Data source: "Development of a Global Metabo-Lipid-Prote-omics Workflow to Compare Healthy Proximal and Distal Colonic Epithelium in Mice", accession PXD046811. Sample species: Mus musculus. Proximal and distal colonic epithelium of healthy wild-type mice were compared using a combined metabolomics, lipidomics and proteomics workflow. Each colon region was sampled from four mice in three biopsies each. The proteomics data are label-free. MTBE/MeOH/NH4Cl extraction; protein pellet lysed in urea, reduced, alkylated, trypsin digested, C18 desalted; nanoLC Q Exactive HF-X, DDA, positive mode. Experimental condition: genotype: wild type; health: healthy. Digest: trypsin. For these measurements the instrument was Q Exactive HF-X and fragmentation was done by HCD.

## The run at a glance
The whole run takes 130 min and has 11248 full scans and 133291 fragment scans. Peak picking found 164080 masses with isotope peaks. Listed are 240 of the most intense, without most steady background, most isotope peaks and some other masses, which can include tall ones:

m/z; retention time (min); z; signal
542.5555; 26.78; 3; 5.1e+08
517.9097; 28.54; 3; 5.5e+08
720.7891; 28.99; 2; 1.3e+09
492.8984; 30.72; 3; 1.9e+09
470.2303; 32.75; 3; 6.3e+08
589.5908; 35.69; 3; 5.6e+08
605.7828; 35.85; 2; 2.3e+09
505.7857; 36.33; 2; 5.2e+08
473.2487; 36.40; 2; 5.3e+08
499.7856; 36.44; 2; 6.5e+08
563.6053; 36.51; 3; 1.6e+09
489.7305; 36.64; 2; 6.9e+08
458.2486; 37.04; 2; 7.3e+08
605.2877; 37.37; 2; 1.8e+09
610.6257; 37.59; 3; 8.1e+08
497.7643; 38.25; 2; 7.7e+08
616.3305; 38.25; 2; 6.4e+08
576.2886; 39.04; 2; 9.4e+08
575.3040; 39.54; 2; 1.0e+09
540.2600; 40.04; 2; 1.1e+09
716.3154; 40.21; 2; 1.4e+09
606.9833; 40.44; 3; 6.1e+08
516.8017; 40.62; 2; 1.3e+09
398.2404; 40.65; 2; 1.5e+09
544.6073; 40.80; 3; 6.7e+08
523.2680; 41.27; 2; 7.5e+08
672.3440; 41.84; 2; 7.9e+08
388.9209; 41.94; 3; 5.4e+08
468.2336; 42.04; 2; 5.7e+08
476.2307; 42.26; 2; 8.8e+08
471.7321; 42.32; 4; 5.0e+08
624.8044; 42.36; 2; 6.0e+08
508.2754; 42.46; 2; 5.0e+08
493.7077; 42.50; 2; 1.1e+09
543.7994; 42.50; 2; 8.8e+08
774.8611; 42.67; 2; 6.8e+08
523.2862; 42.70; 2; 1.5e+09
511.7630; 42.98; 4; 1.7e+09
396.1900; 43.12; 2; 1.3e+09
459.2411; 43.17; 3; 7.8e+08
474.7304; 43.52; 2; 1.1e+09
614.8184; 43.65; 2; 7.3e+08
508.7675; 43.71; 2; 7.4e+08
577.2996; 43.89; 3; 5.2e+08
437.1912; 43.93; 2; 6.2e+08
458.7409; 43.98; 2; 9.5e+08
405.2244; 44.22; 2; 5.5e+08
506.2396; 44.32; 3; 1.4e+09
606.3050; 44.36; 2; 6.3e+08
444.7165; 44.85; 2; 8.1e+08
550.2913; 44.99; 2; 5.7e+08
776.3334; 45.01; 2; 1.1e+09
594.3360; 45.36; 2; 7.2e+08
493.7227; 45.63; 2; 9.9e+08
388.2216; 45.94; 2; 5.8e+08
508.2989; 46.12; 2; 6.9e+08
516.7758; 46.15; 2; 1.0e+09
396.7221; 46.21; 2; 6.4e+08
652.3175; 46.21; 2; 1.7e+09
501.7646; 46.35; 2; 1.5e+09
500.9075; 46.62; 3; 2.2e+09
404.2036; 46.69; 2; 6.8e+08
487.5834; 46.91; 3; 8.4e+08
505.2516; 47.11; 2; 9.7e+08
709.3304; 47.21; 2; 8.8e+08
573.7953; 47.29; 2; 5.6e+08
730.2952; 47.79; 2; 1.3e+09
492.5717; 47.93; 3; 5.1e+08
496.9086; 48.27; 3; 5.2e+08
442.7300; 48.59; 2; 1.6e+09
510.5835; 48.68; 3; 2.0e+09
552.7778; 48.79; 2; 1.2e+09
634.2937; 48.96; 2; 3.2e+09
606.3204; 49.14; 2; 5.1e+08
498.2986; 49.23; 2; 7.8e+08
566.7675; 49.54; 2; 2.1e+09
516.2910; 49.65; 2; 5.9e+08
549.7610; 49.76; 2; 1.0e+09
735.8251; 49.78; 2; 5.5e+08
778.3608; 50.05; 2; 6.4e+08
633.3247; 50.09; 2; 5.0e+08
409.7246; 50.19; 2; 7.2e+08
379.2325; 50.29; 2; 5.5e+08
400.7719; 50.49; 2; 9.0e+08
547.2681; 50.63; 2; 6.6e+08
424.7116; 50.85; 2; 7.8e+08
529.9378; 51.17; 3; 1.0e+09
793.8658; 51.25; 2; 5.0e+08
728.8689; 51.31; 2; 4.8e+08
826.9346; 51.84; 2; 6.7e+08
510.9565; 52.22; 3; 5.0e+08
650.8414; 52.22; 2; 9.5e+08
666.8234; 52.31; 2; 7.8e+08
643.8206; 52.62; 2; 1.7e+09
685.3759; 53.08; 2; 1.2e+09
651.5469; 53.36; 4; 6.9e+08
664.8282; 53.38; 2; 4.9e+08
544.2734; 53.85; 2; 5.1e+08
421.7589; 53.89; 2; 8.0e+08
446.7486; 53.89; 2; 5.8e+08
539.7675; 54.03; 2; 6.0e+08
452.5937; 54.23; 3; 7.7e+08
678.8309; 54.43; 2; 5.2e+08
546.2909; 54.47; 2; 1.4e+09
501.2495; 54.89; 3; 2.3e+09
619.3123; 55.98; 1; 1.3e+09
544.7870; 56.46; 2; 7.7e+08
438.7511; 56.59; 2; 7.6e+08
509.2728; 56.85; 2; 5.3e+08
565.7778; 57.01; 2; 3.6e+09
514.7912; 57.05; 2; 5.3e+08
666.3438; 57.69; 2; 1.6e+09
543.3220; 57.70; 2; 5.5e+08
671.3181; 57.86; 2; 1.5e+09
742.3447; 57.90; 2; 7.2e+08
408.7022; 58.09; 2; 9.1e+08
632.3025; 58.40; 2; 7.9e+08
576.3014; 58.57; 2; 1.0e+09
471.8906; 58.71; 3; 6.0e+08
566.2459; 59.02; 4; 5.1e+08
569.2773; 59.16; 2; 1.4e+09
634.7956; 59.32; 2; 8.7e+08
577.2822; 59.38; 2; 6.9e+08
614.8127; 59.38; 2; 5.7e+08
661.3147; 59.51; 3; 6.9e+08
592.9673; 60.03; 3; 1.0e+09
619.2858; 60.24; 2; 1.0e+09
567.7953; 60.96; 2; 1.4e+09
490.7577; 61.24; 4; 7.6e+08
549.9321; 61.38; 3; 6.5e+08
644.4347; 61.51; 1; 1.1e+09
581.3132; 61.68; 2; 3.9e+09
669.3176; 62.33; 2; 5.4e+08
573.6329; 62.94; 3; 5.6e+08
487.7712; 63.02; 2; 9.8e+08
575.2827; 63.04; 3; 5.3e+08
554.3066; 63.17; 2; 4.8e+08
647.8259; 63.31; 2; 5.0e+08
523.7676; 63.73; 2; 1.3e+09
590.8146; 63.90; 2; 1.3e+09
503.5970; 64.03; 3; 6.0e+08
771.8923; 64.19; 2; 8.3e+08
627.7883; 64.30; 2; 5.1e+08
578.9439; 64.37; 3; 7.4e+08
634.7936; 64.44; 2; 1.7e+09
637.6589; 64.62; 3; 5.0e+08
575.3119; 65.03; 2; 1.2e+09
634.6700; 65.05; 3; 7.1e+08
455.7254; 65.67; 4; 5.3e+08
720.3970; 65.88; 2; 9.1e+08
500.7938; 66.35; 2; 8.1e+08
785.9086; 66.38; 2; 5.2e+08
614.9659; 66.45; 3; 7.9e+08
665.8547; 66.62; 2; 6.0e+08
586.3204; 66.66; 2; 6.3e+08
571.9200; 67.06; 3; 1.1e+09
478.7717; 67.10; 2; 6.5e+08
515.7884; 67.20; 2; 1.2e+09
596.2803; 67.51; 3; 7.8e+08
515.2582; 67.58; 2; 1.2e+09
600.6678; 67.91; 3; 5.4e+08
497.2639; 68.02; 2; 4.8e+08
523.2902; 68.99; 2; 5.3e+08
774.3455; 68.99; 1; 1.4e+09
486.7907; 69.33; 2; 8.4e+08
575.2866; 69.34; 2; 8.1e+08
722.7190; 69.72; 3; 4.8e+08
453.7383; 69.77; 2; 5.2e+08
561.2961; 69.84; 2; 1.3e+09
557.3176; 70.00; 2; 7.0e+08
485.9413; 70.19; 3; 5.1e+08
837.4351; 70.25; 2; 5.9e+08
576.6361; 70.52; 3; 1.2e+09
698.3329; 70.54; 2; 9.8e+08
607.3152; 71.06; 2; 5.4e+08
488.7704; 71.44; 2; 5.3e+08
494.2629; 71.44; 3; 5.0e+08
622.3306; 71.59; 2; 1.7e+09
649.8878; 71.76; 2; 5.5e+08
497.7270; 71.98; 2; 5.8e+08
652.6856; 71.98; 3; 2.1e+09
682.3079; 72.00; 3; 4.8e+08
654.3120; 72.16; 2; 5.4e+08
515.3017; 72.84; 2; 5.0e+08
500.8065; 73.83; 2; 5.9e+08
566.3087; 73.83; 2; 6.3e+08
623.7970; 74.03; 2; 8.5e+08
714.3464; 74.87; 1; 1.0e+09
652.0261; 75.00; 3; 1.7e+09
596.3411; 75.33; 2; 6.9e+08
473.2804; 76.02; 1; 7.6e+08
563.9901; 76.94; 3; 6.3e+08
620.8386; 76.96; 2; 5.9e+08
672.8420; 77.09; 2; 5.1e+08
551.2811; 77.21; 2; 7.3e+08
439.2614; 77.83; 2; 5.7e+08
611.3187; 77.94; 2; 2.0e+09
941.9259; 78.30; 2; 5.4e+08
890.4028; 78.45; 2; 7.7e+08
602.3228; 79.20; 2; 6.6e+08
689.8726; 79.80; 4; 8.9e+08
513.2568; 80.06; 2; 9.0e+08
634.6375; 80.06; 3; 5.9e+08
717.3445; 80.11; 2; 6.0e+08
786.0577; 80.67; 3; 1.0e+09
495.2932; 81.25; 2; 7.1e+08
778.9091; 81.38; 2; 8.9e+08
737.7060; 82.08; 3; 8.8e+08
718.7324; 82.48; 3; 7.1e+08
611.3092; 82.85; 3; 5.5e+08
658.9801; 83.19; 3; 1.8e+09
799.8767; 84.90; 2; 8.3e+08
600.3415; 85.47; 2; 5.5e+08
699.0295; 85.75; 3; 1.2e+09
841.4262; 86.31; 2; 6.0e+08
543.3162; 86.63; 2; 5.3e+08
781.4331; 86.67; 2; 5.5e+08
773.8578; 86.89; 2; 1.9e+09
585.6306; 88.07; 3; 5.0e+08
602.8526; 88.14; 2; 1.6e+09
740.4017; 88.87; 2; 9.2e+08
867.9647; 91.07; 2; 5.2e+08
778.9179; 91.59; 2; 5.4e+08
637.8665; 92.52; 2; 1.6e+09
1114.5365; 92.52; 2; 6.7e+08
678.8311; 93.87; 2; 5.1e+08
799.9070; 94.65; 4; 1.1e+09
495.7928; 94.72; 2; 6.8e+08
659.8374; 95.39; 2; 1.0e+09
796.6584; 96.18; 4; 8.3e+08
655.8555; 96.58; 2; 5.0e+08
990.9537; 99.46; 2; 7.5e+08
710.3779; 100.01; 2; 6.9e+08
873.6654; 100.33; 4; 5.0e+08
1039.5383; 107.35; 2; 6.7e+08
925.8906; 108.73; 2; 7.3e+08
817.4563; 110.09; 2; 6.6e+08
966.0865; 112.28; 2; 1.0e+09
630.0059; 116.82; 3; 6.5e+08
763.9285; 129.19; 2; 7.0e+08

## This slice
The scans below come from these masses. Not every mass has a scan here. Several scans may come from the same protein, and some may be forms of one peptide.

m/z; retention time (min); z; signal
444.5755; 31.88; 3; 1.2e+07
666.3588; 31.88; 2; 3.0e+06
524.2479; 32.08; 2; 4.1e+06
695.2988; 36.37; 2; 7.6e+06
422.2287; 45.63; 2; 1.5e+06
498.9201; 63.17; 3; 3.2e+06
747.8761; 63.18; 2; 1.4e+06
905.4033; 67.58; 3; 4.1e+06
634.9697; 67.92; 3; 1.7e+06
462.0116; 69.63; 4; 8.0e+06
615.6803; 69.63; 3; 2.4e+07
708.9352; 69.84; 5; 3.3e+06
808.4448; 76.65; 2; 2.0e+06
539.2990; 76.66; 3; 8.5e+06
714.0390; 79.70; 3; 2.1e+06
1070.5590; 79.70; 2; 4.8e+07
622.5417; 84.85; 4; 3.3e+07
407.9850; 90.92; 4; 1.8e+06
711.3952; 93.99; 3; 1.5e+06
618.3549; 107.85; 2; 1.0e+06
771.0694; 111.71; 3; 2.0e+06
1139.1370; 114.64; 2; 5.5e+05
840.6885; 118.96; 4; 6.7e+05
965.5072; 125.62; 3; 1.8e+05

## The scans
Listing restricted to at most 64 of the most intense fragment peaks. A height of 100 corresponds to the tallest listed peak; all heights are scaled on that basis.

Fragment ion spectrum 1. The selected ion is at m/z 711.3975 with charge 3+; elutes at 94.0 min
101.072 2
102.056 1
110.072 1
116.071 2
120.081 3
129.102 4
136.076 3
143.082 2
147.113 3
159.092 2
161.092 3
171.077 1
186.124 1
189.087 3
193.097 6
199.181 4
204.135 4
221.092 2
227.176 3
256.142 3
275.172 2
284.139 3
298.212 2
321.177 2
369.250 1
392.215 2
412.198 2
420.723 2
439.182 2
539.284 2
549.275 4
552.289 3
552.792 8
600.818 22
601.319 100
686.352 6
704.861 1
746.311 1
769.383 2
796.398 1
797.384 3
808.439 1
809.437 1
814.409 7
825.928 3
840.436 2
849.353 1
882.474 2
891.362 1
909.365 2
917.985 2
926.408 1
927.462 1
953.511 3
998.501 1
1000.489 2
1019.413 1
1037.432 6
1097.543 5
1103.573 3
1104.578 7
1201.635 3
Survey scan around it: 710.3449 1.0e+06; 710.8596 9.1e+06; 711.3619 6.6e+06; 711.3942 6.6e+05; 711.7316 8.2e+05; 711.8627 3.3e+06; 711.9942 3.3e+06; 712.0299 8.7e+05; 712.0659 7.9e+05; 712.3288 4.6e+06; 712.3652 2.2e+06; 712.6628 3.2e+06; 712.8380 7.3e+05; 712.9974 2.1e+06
Match: LLAALLEDEGGN[Ammonia-loss]GRPLLQAAK
Estimated probability: 20%
Other contenders: LLAALLEDEGGNGRPLLQ[Ammonia-loss]AAK, probability 15%; other, probability 65%
From: Talin-1 (Tln1, P26039), if the peptide is right
Interpreted peaks (top candidate): 101.072 -> immonium Q; 102.056 -> immonium E; 129.102 -> y1-H2O; 147.113 -> y1; 199.181 -> a2; 227.176 -> b2; 298.212 -> b3; 369.250 -> b4; 704.861 -> y14^2; 769.383 -> y15^2; 825.928 -> y16^2; 882.474 -> y17^2; 917.985 -> y18^2; 953.511 -> y19^2

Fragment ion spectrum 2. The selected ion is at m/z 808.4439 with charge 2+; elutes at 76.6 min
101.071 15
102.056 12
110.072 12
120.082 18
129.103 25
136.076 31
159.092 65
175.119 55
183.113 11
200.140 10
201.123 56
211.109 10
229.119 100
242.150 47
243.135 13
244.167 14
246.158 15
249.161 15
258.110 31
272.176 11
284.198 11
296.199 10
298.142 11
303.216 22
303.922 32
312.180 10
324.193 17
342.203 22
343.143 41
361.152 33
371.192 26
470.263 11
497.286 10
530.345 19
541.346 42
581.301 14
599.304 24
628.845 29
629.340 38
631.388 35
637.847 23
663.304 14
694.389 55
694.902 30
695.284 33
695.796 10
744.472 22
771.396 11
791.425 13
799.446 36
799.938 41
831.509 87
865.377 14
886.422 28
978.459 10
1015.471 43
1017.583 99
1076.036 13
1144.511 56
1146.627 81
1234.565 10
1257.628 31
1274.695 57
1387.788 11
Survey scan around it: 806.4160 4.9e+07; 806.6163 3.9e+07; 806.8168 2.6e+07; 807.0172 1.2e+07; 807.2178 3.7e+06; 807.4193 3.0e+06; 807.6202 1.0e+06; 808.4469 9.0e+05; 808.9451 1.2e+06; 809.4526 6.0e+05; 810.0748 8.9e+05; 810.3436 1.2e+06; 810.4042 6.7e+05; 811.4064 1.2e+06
Match: EVIQEWSLTNIKR
Estimated probability: 99%
From: Talin-1 (Tln1, P26039)
Interpreted peaks: 101.071 -> immonium Q; 102.056 -> a1; 159.092 -> immonium W; 175.119 -> y1; 201.123 -> a2; 211.109 -> b2-H2O; 229.119 -> b2; 242.150 -> int. IQ; 258.110 -> int. QE; 303.216 -> y2; 324.193 -> b3-H2O; 342.203 -> b3; 371.192 -> int. IQE; 470.263 -> b4; 530.345 -> y4; 581.301 -> b5-H2O; 599.304 -> b5; 628.845 -> y10-H2O^2; 629.340 -> y10-NH3^2; 631.388 -> y5; 637.847 -> y10^2; 694.389 -> y11^2; 744.472 -> y6; 799.446 -> p-H2O^2; 799.938 -> p-NH3^2; 831.509 -> y7; 1017.583 -> y8; 1146.627 -> y9; 1274.695 -> y10; 1387.788 -> y11

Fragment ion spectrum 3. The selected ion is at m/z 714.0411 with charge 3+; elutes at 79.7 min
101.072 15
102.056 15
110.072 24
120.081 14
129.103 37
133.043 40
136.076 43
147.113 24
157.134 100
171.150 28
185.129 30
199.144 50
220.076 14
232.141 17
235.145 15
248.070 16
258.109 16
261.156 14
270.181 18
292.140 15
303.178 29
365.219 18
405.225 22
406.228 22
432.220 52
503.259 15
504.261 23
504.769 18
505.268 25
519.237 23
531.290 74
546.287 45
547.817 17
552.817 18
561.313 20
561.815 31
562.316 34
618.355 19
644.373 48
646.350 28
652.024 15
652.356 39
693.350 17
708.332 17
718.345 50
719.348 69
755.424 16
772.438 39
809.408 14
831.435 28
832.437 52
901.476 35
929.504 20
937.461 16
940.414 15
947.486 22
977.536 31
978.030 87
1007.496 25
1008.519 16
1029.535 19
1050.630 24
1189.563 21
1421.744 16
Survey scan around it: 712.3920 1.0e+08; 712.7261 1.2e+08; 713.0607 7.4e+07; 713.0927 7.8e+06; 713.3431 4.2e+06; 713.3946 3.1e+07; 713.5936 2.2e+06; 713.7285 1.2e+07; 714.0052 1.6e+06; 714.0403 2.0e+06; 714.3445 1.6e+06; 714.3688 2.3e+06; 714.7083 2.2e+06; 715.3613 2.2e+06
Match: VVAPTISSPVC[Carbamidomethyl]QEQLVEAGR
Estimated probability: 99%
From: Talin-1 (Tln1, P26039)
Interpreted peaks: 101.072 -> immonium Q; 102.056 -> immonium E; 133.043 -> immonium C(cam); 171.150 -> a2; 199.144 -> b2; 232.141 -> y2; 258.109 -> int. EAG; 270.181 -> b3; 303.178 -> y3; 432.220 -> y4; 531.290 -> y5; 644.373 -> y6; 693.350 -> y12^2; 755.424 -> b8; 772.438 -> y7; 901.476 -> y8; 1029.535 -> y9; 1189.563 -> y10

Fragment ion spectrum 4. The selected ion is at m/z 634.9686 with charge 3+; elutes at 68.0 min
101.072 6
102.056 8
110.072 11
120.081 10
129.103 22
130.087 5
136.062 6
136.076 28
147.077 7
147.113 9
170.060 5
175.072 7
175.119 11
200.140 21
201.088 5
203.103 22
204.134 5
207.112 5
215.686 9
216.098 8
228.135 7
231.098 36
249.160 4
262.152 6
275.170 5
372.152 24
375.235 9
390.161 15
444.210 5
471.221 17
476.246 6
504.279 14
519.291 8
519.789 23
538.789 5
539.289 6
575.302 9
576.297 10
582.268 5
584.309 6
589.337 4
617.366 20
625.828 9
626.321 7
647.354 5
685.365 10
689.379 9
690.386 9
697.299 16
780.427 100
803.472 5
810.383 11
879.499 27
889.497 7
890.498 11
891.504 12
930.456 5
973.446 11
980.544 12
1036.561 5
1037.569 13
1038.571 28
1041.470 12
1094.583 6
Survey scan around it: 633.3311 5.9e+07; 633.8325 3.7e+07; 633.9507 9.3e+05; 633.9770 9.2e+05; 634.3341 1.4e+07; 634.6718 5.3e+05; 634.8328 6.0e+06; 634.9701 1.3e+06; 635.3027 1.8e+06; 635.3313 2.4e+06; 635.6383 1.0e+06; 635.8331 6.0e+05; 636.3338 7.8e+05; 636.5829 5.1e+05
Match: SKN[Deamidated]GITQAEYIDC[Carbamidomethyl]FQK
Estimated probability: 80%
Other contenders: other, probability 20%
From: Epidermal growth factor receptor kinase substrate 8-like protein 3 (Eps8l3, Q91WL0), if the peptide is right
Interpreted peaks: 101.072 -> immonium Q; 102.056 -> immonium E; 120.081 -> immonium F; 129.103 -> y1-H2O; 130.087 -> y1-NH3; 136.076 -> immonium Y; 147.113 -> y1; 275.170 -> y2; 582.268 -> y4; 584.309 -> b6-H2O; 697.299 -> y5; 810.383 -> y6; 930.456 -> b9; 973.446 -> y7

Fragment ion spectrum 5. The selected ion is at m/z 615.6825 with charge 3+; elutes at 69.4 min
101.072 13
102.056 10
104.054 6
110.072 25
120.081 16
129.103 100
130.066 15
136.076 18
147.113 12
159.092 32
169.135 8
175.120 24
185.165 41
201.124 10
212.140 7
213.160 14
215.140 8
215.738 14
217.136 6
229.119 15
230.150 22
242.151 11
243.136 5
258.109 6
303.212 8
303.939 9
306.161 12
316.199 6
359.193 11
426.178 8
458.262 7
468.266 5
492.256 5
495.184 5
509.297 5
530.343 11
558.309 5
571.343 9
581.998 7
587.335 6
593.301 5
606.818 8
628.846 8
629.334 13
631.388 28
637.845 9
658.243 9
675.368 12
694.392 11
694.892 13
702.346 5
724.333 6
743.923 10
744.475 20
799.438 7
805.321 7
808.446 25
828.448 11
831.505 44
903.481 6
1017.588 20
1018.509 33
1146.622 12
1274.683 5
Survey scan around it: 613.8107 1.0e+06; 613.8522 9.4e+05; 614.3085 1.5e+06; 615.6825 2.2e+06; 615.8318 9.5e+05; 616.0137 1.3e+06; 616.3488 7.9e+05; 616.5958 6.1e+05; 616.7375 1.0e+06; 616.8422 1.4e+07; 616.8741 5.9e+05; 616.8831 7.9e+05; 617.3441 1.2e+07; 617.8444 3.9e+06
Relative to scan 2, this peptide measures about 229.15 Da heavier. Recurring here: that scan's y5, y6, y7, y8, y9, y10, y10^2 and y11^2. Moved by the same mass: scan 2's b2 to 458.262 (b4 here), b3 to 571.343 (b5 here), b5 to 828.448 (b7 here).
Match: TKEVIQEWSLTNIKR
Estimated probability: 99%
From: Talin-1 (Tln1, P26039)
Interpreted peaks: 101.072 -> immonium Q; 102.056 -> immonium E; 159.092 -> immonium W; 175.120 -> y1; 185.165 -> int. VI-CO; 201.124 -> int. SL; 212.140 -> b2-H2O; 213.160 -> int. VI; 215.140 -> int. LT; 229.119 -> int. EV; 230.150 -> b2; 242.151 -> int. IQ; 258.109 -> int. QE; 303.212 -> y2; 316.199 -> y5^2; 359.193 -> b3; 458.262 -> b4; 509.297 -> y8^2; 530.343 -> y4; 571.343 -> b5; 581.998 -> y14^3; 628.846 -> y10-H2O^2; 629.334 -> y10-NH3^2; 631.388 -> y5; 637.845 -> y10^2; 694.392 -> y11^2; 694.892 -> y11^2 M+1; 743.923 -> y12^2; 744.475 -> y6; 799.438 -> y13-H2O^2; 808.446 -> y13^2; 828.448 -> b7; 831.505 -> y7; 1017.588 -> y8; 1146.622 -> y9; 1274.683 -> y10

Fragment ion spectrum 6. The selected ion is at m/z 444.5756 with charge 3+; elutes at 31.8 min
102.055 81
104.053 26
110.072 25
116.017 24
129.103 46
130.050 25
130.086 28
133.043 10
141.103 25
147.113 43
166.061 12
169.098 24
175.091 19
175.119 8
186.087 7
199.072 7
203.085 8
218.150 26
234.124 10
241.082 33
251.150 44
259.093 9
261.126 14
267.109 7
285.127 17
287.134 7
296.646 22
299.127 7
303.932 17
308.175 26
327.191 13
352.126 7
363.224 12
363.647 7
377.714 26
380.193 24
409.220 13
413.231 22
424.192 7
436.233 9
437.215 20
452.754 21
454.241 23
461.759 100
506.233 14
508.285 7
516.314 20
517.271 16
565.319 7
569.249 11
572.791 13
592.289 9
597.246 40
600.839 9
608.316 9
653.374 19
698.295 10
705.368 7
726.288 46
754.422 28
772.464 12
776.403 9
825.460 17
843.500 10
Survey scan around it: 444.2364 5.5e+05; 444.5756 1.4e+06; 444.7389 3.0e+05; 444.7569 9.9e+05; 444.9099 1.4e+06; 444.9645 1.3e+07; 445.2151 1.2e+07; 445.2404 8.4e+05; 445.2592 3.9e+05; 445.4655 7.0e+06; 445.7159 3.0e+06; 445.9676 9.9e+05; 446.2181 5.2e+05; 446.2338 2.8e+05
Match: MATNAAAQNAIKK
Estimated probability: 90%
From: Talin-1 (Tln1, P26039)
Interpreted peaks: 104.053 -> immonium M; 129.103 -> y1-H2O; 130.086 -> y1-NH3; 147.113 -> y1; 175.091 -> a2; 203.085 -> b2; 565.319 -> y11^2; 600.839 -> y12^2; 772.464 -> y7; 843.500 -> y8
Looks chimeric with: IHEGC[Carbamidomethyl]EEPATHNALAK/4 at m/z 444.96, with 218.150 -> y2; 251.150 -> b2; 380.193 -> b3; 437.215 -> b4; 516.314 -> y5; 597.246 -> b5; 653.374 -> y6; 726.288 -> b6; 754.422 -> y7; 825.460 -> y8

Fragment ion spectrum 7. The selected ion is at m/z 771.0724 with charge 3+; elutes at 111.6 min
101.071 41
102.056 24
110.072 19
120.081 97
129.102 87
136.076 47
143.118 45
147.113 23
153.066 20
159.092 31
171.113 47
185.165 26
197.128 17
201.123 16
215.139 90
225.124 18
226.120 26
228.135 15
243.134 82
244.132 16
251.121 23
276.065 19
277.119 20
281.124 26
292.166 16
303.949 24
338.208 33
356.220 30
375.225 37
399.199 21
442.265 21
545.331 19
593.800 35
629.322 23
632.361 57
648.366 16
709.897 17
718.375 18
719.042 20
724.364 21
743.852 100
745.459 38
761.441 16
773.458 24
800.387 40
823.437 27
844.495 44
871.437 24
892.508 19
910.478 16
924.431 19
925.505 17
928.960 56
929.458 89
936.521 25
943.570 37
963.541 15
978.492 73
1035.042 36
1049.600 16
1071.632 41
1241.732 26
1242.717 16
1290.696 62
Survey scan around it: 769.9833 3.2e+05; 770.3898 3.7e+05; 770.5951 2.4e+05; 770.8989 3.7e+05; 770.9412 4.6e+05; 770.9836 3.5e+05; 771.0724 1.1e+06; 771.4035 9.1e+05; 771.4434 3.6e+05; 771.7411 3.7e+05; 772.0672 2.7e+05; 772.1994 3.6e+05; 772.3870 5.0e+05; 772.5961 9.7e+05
Match: ELLVDC[Carbamidomethyl]YKPTEAFISGLLDK
Estimated probability: 99%
From: Protein phosphatase 1 regulatory subunit 14B (Ppp1r14b, Q62084)
Interpreted peaks: 102.056 -> a1; 120.081 -> immonium F; 129.102 -> y1-H2O; 136.076 -> immonium Y; 143.118 -> int. GL-CO; 147.113 -> y1; 171.113 -> int. GL; 201.123 -> int. IS; 215.139 -> a2; 225.124 -> b2-H2O; 243.134 -> b2; 244.132 -> y2-H2O; 276.065 -> int. DC[Carbamidomethyl]; 292.166 -> int. YK; 338.208 -> b3-H2O; 356.220 -> b3; 375.225 -> y3; 545.331 -> y5; 632.361 -> y6; 709.897 -> y13^2; 745.459 -> y7; 871.437 -> y15^2; 892.508 -> y8; 928.960 -> y16^2; 929.458 -> y16^2 M+1; 963.541 -> y9; 978.492 -> y17^2; 1035.042 -> y18^2; 1290.696 -> y12

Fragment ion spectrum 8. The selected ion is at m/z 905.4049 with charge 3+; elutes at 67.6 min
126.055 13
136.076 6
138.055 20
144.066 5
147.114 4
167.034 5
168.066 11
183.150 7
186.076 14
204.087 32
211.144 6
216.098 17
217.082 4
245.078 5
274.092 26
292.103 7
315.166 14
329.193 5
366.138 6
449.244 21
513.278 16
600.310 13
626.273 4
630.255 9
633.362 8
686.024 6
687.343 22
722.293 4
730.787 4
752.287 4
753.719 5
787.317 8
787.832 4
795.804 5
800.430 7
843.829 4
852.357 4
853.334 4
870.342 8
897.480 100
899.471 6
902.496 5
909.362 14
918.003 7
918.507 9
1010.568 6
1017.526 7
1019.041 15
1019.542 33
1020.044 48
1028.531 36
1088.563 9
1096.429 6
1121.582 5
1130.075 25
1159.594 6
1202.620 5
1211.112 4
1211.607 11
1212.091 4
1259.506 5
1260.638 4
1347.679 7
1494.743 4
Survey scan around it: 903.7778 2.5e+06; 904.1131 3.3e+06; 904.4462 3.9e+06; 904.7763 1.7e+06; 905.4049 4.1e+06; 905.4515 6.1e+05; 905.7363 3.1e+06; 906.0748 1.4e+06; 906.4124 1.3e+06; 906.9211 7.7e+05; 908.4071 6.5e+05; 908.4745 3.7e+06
Match: DEPYNHNPEYEDSNLPLSSPSPGR
Estimated probability: 99%
From: Epidermal growth factor receptor kinase substrate 8-like protein 3 (Eps8l3, Q91WL0)
Interpreted peaks: 136.076 -> immonium Y; 217.082 -> a2; 245.078 -> b2; 315.166 -> int. SNL; 329.193 -> y3; 449.244 -> y9^2; 513.278 -> y5; 600.310 -> y6; 626.273 -> int. PYNHN; 630.255 -> b10^2; 687.343 -> y7; 752.287 -> b12^2; 795.804 -> b13^2; 800.430 -> y8; 843.829 -> b14-H2O^2; 870.342 -> b7; 897.480 -> y9; 909.362 -> b15^2; 1010.568 -> y10; 1096.429 -> b9; 1259.506 -> b10

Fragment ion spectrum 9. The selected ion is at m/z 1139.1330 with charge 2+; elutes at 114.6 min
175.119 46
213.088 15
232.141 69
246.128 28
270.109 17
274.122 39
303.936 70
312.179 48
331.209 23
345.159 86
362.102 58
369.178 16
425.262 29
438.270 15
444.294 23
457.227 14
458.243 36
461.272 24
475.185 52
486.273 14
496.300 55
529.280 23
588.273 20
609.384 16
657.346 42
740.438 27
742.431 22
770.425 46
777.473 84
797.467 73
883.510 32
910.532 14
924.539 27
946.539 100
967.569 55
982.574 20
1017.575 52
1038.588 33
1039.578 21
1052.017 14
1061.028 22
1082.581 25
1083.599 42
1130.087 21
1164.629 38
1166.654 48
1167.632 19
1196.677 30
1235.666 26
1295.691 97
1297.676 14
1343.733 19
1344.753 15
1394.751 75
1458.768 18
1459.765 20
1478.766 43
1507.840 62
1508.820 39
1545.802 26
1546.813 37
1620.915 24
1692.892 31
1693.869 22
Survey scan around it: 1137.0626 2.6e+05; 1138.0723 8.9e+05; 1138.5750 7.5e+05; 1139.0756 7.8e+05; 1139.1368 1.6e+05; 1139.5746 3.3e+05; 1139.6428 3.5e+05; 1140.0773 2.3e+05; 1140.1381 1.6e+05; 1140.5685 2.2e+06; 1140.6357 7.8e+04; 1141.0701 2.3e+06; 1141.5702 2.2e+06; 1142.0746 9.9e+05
Match: C[Carbamidomethyl]IALAQLLVEQNFPAIAIHR
Estimated probability: 99%
From: Spliceosome RNA helicase Ddx39b (Ddx39b, Q9Z1N5)
Interpreted peaks: 175.119 -> y1; 246.128 -> a2; 274.122 -> b2; 312.179 -> y2; 345.159 -> b3; 425.262 -> y3; 458.243 -> b4; 496.300 -> y4; 529.280 -> b5; 609.384 -> y5; 657.346 -> b6; 742.431 -> a7; 770.425 -> b7; 777.473 -> y7; 883.510 -> b8; 924.539 -> y8; 982.574 -> b9; 1038.588 -> y9; 1166.654 -> y10; 1295.691 -> y11; 1394.751 -> y12; 1507.840 -> y13; 1620.915 -> y14
Looks chimeric with: VGPDSQFSDFLDGLGPAQLVGR/2 at m/z 1138.07, with 232.141 -> y2; 331.209 -> y3; 369.178 -> b4; 444.294 -> y4; 740.438 -> y7; 797.467 -> y8; 967.569 -> y10

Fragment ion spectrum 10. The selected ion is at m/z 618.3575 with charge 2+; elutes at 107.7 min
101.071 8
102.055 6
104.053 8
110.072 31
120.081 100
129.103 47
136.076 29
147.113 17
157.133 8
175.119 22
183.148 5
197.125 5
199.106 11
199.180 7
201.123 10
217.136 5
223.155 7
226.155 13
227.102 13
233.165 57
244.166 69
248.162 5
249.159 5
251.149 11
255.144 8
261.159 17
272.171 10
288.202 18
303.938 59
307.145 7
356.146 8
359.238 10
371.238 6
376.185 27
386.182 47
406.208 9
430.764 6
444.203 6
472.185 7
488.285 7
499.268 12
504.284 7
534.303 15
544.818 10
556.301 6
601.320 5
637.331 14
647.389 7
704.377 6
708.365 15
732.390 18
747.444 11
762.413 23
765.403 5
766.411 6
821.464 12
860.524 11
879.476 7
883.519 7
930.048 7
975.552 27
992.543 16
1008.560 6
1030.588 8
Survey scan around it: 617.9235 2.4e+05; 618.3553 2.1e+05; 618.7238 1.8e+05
Match: FLDLKDFLPK
Estimated probability: 99%
From: Talin-1 (Tln1, P26039)
Interpreted peaks: 120.081 -> immonium F; 129.103 -> y1-H2O; 147.113 -> y1; 226.155 -> y2-H2O; 233.165 -> a2; 244.166 -> y2; 261.159 -> b2; 376.185 -> b3; 430.764 -> y7^2; 488.285 -> y8^2; 504.284 -> int. LKDF; 544.818 -> y9^2; 732.390 -> b6; 747.444 -> y6; 860.524 -> y7; 975.552 -> y8; 992.543 -> b8

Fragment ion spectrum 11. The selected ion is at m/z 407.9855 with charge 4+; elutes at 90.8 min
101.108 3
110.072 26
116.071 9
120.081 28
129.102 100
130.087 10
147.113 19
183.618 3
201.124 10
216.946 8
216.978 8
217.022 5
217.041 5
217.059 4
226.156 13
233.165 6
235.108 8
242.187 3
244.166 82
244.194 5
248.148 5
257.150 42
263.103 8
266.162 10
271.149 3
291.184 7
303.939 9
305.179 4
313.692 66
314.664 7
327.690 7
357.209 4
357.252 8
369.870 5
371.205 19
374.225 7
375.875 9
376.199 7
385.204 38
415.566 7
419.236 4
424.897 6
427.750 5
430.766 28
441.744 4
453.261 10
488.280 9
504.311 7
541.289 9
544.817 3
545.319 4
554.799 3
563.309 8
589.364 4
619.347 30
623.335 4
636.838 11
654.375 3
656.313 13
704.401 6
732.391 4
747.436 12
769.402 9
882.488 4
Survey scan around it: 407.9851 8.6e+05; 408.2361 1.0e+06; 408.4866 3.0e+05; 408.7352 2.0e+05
Against scan 10, this peptide measures about 393.21 Da heavier. Recurring here: scan 10's y1, y2, y6, y7^2, y8^2 and y9^2. Shifted by that mass: scan 10's b2 to 654.375 (b6 here), b3 to 769.402 (b7 here).
Match: HKAGFLDLKDFLPK
Estimated probability: 99%
From: Talin-1 (Tln1, P26039)
Interpreted peaks: 101.108 -> immonium K; 110.072 -> immonium H; 120.081 -> immonium F; 129.102 -> y1-H2O; 130.087 -> y1-NH3; 147.113 -> y1; 226.156 -> y2-H2O; 235.108 -> int. DF-CO; 242.187 -> int. LK; 244.166 -> y2; 248.148 -> b2-H2O; 263.103 -> int. DF; 266.162 -> b2; 271.149 -> b5^2; 327.690 -> b6^2; 357.252 -> y3; 374.225 -> y6^2; 375.875 -> b10^3; 376.199 -> b7-H2O^2; 385.204 -> b7^2; 424.897 -> b11^3; 430.766 -> y7^2; 441.744 -> b8^2; 488.280 -> y8^2; 541.289 -> b5; 544.817 -> y9^2; 545.319 -> y9^2 M+1; 554.799 -> b10-NH3^2; 563.309 -> b10^2; 619.347 -> y5; 636.838 -> b11^2; 654.375 -> b6; 747.436 -> y6; 769.402 -> b7; 882.488 -> b8

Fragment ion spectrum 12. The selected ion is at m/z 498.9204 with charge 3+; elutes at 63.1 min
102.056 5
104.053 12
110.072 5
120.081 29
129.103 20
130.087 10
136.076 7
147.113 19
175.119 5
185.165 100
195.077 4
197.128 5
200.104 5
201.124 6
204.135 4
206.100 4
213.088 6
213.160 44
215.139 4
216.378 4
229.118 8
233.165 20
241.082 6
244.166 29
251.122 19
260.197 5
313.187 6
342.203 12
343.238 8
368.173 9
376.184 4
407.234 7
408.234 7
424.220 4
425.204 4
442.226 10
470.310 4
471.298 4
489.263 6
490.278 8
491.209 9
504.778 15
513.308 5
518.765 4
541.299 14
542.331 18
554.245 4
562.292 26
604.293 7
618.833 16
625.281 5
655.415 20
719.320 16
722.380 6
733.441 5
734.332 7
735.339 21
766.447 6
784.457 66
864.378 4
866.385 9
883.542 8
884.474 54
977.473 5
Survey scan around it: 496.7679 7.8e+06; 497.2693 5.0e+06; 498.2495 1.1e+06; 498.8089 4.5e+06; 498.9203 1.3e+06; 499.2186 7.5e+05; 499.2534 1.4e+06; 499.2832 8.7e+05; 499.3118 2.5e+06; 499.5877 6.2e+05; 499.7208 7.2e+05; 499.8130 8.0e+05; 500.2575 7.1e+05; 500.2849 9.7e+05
Match: EELDSYRLDNIK
Estimated probability: 90%
From: Epidermal growth factor receptor kinase substrate 8-like protein 3 (Eps8l3, Q91WL0)
Interpreted peaks: 102.056 -> a1; 129.103 -> y1-H2O; 130.087 -> y1-NH3; 136.076 -> immonium Y; 147.113 -> y1; 241.082 -> b2-H2O; 260.197 -> y2; 489.263 -> y4; 504.778 -> y8^2; 562.292 -> y9^2; 618.833 -> y10^2
Looks chimeric with: LVEIAQVPK/2 at m/z 498.81, with 213.160 -> b2; 244.166 -> y2; 342.203 -> b3; 542.331 -> y5; 655.415 -> y6; 784.457 -> y7

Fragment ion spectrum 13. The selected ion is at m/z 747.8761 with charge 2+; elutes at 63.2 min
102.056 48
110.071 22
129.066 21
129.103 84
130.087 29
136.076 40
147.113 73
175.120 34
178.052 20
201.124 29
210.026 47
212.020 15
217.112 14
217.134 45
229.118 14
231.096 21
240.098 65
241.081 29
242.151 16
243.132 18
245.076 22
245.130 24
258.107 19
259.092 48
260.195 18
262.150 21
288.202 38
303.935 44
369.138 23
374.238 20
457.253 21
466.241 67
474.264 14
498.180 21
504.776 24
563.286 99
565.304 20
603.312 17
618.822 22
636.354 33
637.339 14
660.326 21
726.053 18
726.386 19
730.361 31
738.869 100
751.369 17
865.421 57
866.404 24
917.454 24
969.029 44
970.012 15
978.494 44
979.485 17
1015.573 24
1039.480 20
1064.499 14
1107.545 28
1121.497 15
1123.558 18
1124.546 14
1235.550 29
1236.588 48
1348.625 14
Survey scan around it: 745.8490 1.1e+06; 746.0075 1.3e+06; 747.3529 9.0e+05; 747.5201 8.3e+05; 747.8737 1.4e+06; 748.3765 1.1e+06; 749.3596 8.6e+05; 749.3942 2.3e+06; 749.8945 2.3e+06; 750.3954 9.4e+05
The same neutral mass as scan 12, at another charge and at about the same time. Recurring here: that scan's y1, y2, y8^2 and y10^2.
Match: EELDSYRLDNIK
Estimated probability: 98%
From: Epidermal growth factor receptor kinase substrate 8-like protein 3 (Eps8l3, Q91WL0)
Interpreted peaks: 102.056 -> a1; 129.103 -> y1-H2O; 130.087 -> y1-NH3; 136.076 -> immonium Y; 147.113 -> y1; 231.096 -> a2; 241.081 -> b2-H2O; 259.092 -> b2; 260.195 -> y2; 374.238 -> y3; 504.776 -> y8^2; 618.822 -> y10^2; 738.869 -> p-H2O^2; 1121.497 -> b9; 1123.558 -> y9; 1235.550 -> b10; 1348.625 -> b11

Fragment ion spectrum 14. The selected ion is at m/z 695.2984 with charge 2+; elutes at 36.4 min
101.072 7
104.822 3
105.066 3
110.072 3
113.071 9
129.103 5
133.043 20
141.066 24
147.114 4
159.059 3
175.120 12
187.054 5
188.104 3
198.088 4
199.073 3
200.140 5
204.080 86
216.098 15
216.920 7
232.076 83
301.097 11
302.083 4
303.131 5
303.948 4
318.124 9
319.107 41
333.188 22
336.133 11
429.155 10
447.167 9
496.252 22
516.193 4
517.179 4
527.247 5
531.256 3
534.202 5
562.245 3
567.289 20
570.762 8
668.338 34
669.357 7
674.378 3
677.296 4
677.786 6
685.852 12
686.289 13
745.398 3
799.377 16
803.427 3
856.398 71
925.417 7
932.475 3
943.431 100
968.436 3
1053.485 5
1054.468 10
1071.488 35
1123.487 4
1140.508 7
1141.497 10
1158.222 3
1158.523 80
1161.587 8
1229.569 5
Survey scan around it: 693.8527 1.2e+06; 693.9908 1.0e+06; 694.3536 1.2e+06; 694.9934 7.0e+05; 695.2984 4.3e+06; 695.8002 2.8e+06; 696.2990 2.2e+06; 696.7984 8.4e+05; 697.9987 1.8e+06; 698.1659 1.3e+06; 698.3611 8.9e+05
Match: C[Carbamidomethyl]ASQSGMTAYGTR
Estimated probability: 99%
From: Calponin-2 (Cnn2, Q08093)
Interpreted peaks: 101.072 -> immonium Q; 133.043 -> a1; 175.120 -> y1; 188.104 -> int. SQ-CO; 198.088 -> int. SQ-H2O; 204.080 -> a2; 216.098 -> int. SQ; 232.076 -> b2; 301.097 -> b3-H2O; 303.131 -> int. SQS; 319.107 -> b3; 333.188 -> y3; 429.155 -> b4-H2O; 447.167 -> b4; 496.252 -> y4; 516.193 -> b5-H2O; 527.247 -> y10-H2O^2; 534.202 -> b5; 567.289 -> y5; 570.762 -> y11-H2O^2; 668.338 -> y6; 686.289 -> p-H2O^2; 799.377 -> y7; 856.398 -> y8; 925.417 -> y9-H2O; 943.431 -> y9; 1053.485 -> y10-H2O; 1054.468 -> y10-NH3; 1071.488 -> y10; 1140.508 -> y11-H2O; 1141.497 -> y11-NH3; 1158.523 -> y11; 1229.569 -> y12

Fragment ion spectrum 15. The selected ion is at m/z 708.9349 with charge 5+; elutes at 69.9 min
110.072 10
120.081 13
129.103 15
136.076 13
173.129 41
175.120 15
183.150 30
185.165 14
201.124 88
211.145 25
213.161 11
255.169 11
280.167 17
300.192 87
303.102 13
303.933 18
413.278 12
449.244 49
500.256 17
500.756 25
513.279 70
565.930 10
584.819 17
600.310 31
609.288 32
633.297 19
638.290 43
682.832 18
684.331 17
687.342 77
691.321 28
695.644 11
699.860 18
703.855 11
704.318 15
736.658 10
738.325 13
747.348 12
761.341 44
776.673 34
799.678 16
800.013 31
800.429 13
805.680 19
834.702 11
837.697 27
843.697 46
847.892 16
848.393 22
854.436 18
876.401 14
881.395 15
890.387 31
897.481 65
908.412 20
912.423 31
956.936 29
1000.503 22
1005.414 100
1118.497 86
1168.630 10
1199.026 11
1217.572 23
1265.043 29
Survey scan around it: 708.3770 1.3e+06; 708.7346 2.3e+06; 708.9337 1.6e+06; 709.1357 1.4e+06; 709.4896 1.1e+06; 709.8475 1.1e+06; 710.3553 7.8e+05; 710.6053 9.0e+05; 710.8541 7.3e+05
Match: SSLHFPRDEPYNHNPEYEDSNLPLSSPSPGR as its M+2 isotope
Estimated probability: 90%
From: Epidermal growth factor receptor kinase substrate 8-like protein 3 (Eps8l3, Q91WL0)
Interpreted peaks: 110.072 -> immonium H; 120.081 -> immonium F; 136.076 -> immonium Y; 175.120 -> y1; 449.244 -> y9^2; 513.279 -> y5; 600.310 -> y6; 687.342 -> y7; 738.325 -> b18^3; 776.673 -> b19^3; 800.429 -> y8; 805.680 -> b20^3; 843.697 -> b21^3; 847.892 -> b14^2; 848.393 -> b14^2 M+1; 881.395 -> b22^3; 897.481 -> y9; 1199.026 -> b20-H2O^2; 1265.043 -> b21^2

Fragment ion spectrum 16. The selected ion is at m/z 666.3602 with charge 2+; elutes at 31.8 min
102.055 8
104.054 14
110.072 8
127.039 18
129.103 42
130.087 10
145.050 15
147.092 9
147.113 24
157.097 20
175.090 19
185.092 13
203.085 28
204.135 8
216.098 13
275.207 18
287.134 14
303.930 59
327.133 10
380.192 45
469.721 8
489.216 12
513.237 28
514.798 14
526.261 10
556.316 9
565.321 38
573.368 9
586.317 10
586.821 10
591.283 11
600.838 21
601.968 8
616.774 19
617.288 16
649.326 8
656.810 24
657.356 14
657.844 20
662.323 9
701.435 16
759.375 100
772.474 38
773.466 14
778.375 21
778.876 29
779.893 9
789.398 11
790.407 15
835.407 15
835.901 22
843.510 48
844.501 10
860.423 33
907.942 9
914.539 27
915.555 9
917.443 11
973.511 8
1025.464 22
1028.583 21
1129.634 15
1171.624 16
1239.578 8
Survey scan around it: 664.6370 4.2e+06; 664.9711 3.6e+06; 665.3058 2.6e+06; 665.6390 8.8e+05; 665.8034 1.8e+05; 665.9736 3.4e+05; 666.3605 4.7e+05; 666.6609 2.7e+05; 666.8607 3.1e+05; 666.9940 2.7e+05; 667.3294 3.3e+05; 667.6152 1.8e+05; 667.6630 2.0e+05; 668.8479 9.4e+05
Same neutral mass as scan 6, in a different charge state and at about the same time. The peaks in common include that scan's b2, y1, y7, y8, y11^2 and y12^2.
Match: MATNAAAQNAIKK
Estimated probability: 99%
From: Talin-1 (Tln1, P26039)
Interpreted peaks: 104.054 -> immonium M; 129.103 -> y1-H2O; 130.087 -> y1-NH3; 147.113 -> y1; 175.090 -> a2; 203.085 -> b2; 275.207 -> y2; 287.134 -> int. ATN; 489.216 -> b5; 514.798 -> y10^2; 556.316 -> y11-H2O^2; 565.321 -> y11^2; 573.368 -> y5; 600.838 -> y12^2; 657.356 -> p-H2O^2; 657.844 -> p-NH3^2; 701.435 -> y6; 772.474 -> y7; 843.510 -> y8; 914.539 -> y9; 1028.583 -> y10; 1129.634 -> y11
Looks chimeric with: SPPREGSQGELTPANSQSR/3 at m/z 666.66, with 185.092 -> b2; 591.283 -> y5; 662.323 -> y6; 759.375 -> y7; 860.423 -> y8; 973.511 -> y9; 1025.464 -> b10

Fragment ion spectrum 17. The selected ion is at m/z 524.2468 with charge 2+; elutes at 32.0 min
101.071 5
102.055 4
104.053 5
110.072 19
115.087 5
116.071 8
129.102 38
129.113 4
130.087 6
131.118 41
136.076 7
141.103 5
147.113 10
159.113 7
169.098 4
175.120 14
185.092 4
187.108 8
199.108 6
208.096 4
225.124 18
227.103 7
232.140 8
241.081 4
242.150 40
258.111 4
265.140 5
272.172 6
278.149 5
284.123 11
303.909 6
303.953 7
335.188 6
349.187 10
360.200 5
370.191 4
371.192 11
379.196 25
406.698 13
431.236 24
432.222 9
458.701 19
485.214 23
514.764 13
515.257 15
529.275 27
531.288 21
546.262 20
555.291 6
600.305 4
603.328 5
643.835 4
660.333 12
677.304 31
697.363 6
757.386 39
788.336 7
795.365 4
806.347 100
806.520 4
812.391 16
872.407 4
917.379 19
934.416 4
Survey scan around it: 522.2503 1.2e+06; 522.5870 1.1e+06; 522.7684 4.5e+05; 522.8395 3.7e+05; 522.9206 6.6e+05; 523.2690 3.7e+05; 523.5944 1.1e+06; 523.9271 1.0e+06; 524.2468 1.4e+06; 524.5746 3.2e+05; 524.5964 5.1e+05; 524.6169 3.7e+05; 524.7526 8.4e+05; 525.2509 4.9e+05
Match: LQEMDAQGR
Estimated probability: 99%
From: Epidermal growth factor receptor kinase substrate 8-like protein 3 (Eps8l3, Q91WL0)
Interpreted peaks: 101.071 -> immonium Q; 102.055 -> immonium E; 104.053 -> immonium M; 129.113 -> immonium R; 175.120 -> y1; 225.124 -> b2-NH3; 232.140 -> y2; 242.150 -> b2; 258.111 -> int. QE; 360.200 -> y3; 371.192 -> b3; 431.236 -> y4; 458.701 -> y8-H2O^2; 485.214 -> b4-NH3; 546.262 -> y5; 677.304 -> y6; 788.336 -> y7-H2O; 806.347 -> y7; 917.379 -> y8-NH3; 934.416 -> y8

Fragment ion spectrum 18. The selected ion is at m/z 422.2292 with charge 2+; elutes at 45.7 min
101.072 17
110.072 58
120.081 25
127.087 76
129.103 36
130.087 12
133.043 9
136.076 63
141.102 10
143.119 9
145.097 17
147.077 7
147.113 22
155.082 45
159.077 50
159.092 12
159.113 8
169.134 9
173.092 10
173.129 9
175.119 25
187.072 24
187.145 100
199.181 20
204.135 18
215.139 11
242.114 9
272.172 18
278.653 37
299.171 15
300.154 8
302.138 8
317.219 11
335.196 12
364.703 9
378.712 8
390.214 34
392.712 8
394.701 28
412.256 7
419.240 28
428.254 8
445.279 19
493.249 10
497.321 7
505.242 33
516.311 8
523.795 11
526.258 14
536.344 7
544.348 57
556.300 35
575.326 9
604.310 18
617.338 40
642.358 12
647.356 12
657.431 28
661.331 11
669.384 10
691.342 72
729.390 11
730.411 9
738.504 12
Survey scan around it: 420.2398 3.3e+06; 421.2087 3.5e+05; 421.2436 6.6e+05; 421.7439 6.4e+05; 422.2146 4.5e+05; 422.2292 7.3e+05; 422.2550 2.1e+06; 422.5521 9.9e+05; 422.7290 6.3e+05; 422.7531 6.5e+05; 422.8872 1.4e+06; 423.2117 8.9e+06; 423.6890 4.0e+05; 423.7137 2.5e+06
Match: SSLHFPR
Estimated probability: 99%
From: Epidermal growth factor receptor kinase substrate 8-like protein 3 (Eps8l3, Q91WL0)
Interpreted peaks: 110.072 -> immonium H; 120.081 -> immonium F; 147.077 -> a2; 175.119 -> y1; 272.172 -> y2; 278.653 -> y4^2; 335.196 -> y5^2; 378.712 -> y6^2; 419.240 -> y3; 556.300 -> y4; 669.384 -> y5
Looks chimeric with: GPSVDWGK/2 at m/z 423.21, with 147.113 -> y1; 155.082 -> b2; 204.135 -> y2; 242.114 -> b3; 390.214 -> y3; 505.242 -> y4; 604.310 -> y5; 691.342 -> y6

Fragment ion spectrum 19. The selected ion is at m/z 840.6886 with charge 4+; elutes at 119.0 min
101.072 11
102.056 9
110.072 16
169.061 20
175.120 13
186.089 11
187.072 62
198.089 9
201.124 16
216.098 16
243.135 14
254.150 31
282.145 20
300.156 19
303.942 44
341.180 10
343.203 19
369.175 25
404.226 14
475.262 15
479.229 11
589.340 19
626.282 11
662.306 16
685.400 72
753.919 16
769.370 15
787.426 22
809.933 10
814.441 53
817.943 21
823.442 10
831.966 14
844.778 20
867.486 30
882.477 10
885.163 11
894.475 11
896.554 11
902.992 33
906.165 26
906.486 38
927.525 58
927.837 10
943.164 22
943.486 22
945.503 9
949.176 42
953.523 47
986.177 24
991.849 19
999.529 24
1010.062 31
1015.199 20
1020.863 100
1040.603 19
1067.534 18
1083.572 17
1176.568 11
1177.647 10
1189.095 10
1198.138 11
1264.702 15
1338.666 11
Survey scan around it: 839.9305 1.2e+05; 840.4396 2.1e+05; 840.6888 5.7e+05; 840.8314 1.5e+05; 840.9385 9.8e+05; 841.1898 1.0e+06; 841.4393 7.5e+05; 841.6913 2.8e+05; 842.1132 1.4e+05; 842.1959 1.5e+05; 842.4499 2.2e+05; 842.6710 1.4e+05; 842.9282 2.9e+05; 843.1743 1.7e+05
Match: EGISQEALHTQM[Oxidation]LTAVQEISHLIEPLASAAR
Estimated probability: 99%
From: Talin-1 (Tln1, P26039)
Interpreted peaks: 101.072 -> immonium Q; 102.056 -> a1; 110.072 -> immonium H; 169.061 -> b2-H2O; 175.120 -> y1; 187.072 -> b2; 198.089 -> int. SQ-H2O; 201.124 -> int. IS; 216.098 -> int. SQ; 243.135 -> int. EI; 282.145 -> b3-H2O; 300.156 -> b3; 343.203 -> y7^2; 369.175 -> b4-H2O; 404.226 -> y4; 475.262 -> y5; 589.340 -> y11^2; 626.282 -> b6-H2O; 662.306 -> b12-H2O^2; 685.400 -> y7; 753.919 -> y14^2; 769.370 -> b14-H2O^2; 814.441 -> y8; 817.943 -> y15^2; 844.778 -> y23^3; 867.486 -> y16^2; 882.477 -> y24^3; 894.475 -> y17-NH3^2; 902.992 -> y17^2; 906.165 -> y25^3; 927.525 -> y9; 949.176 -> y26^3; 953.523 -> y18^2; 986.177 -> b27^3; 991.849 -> y27^3; 1010.062 -> y19^2; 1015.199 -> b28^3; 1020.863 -> y28^3; 1040.603 -> y10; 1083.572 -> y20^2; 1176.568 -> b11-H2O; 1198.138 -> y22^2; 1264.702 -> y12

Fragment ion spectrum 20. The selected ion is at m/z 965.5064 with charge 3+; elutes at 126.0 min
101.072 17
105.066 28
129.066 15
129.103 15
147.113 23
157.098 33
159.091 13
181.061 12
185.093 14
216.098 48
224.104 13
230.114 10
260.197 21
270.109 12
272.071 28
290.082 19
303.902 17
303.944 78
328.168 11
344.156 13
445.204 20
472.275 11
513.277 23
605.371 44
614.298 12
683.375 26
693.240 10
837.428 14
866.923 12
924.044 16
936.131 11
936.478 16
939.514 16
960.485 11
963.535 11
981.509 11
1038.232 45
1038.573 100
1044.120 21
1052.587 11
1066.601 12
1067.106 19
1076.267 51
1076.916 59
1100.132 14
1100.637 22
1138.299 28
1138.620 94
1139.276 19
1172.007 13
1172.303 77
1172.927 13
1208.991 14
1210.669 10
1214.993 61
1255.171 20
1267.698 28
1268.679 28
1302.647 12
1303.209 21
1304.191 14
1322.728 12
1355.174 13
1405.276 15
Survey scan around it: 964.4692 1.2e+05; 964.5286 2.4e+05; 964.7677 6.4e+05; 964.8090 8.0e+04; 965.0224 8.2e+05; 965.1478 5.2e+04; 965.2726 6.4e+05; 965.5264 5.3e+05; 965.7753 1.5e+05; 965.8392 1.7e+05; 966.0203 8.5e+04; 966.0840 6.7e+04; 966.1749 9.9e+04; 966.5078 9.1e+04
Match: EC[Carbamidomethyl]AN[Deamidated]GYLELLDHVLLTLQKPNPDLK
Estimated probability: 85%
Other contenders: other, probability 15%
From: Talin-1 (Tln1, P26039)
Interpreted peaks: 101.072 -> immonium Q; 129.103 -> y1-H2O; 147.113 -> y1; 260.197 -> y2; 272.071 -> b2-H2O; 290.082 -> b2; 472.275 -> y4; 683.375 -> y6; 939.514 -> y8; 1100.132 -> y19^2; 1100.637 -> y19^2 M+1; 1267.698 -> y22^2; 1303.209 -> y23^2

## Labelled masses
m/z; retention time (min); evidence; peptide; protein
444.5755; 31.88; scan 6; MATNAAAQNAIKK; Tln1
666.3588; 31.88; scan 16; MATNAAAQNAIKK; Tln1
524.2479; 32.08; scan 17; LQEMDAQGR; Eps8l3
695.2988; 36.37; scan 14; C[Carbamidomethyl]ASQSGMTAYGTR; Cnn2
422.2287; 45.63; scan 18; SSLHFPR; Eps8l3
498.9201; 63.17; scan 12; EELDSYRLDNIK; Eps8l3
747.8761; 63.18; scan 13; EELDSYRLDNIK; Eps8l3
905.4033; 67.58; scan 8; DEPYNHNPEYEDSNLPLSSPSPGR; Eps8l3
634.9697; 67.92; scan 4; SKN[Deamidated]GITQAEYIDC[Carbamidomethyl]FQK (uncertain); Eps8l3, if the peptide is right
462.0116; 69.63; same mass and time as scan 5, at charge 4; TKEVIQEWSLTNIKR; Tln1
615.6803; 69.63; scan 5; TKEVIQEWSLTNIKR; Tln1
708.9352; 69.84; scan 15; SSLHFPRDEPYNHNPEYEDSNLPLSSPSPGR as its M+2 isotope; Eps8l3
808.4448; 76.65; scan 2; EVIQEWSLTNIKR; Tln1
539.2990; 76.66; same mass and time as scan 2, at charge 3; EVIQEWSLTNIKR; Tln1
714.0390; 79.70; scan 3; VVAPTISSPVC[Carbamidomethyl]QEQLVEAGR; Tln1
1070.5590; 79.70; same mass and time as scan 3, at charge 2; VVAPTISSPVC[Carbamidomethyl]QEQLVEAGR; Tln1
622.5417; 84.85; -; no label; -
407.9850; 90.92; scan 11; HKAGFLDLKDFLPK; Tln1
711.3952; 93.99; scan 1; LLAALLEDEGGN[Ammonia-loss]GRPLLQAAK (only a guess); Tln1, if the peptide is right
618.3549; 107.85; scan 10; FLDLKDFLPK; Tln1
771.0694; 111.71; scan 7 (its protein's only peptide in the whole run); ELLVDC[Carbamidomethyl]YKPTEAFISGLLDK; Ppp1r14b (rests on one peptide)
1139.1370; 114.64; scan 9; C[Carbamidomethyl]IALAQLLVEQNFPAIAIHR; Ddx39b
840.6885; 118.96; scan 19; EGISQEALHTQM[Oxidation]LTAVQEISHLIEPLASAAR; Tln1
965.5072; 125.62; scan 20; EC[Carbamidomethyl]AN[Deamidated]GYLELLDHVLLTLQKPNPDLK; Tln1

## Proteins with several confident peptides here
- Scans 2, 3, 5, 6, 10, 11, 16, 19 and 20: 8 peptides of Talin-1 (Tln1, P26039). These scans cover residues 255-268, 344-358, 722-741, 899-911, 1691-1721 and 2242-2266 of its 2541 residues. Scan 1 may belong here too.
- Scans 8, 12, 13, 15, 17 and 18: 5 peptides of Epidermal growth factor receptor kinase substrate 8-like protein 3 (Eps8l3, Q91WL0). These scans cover residues 54-62, 86-97 and 427-457 of its 600 residues. Scan 4 may belong here too.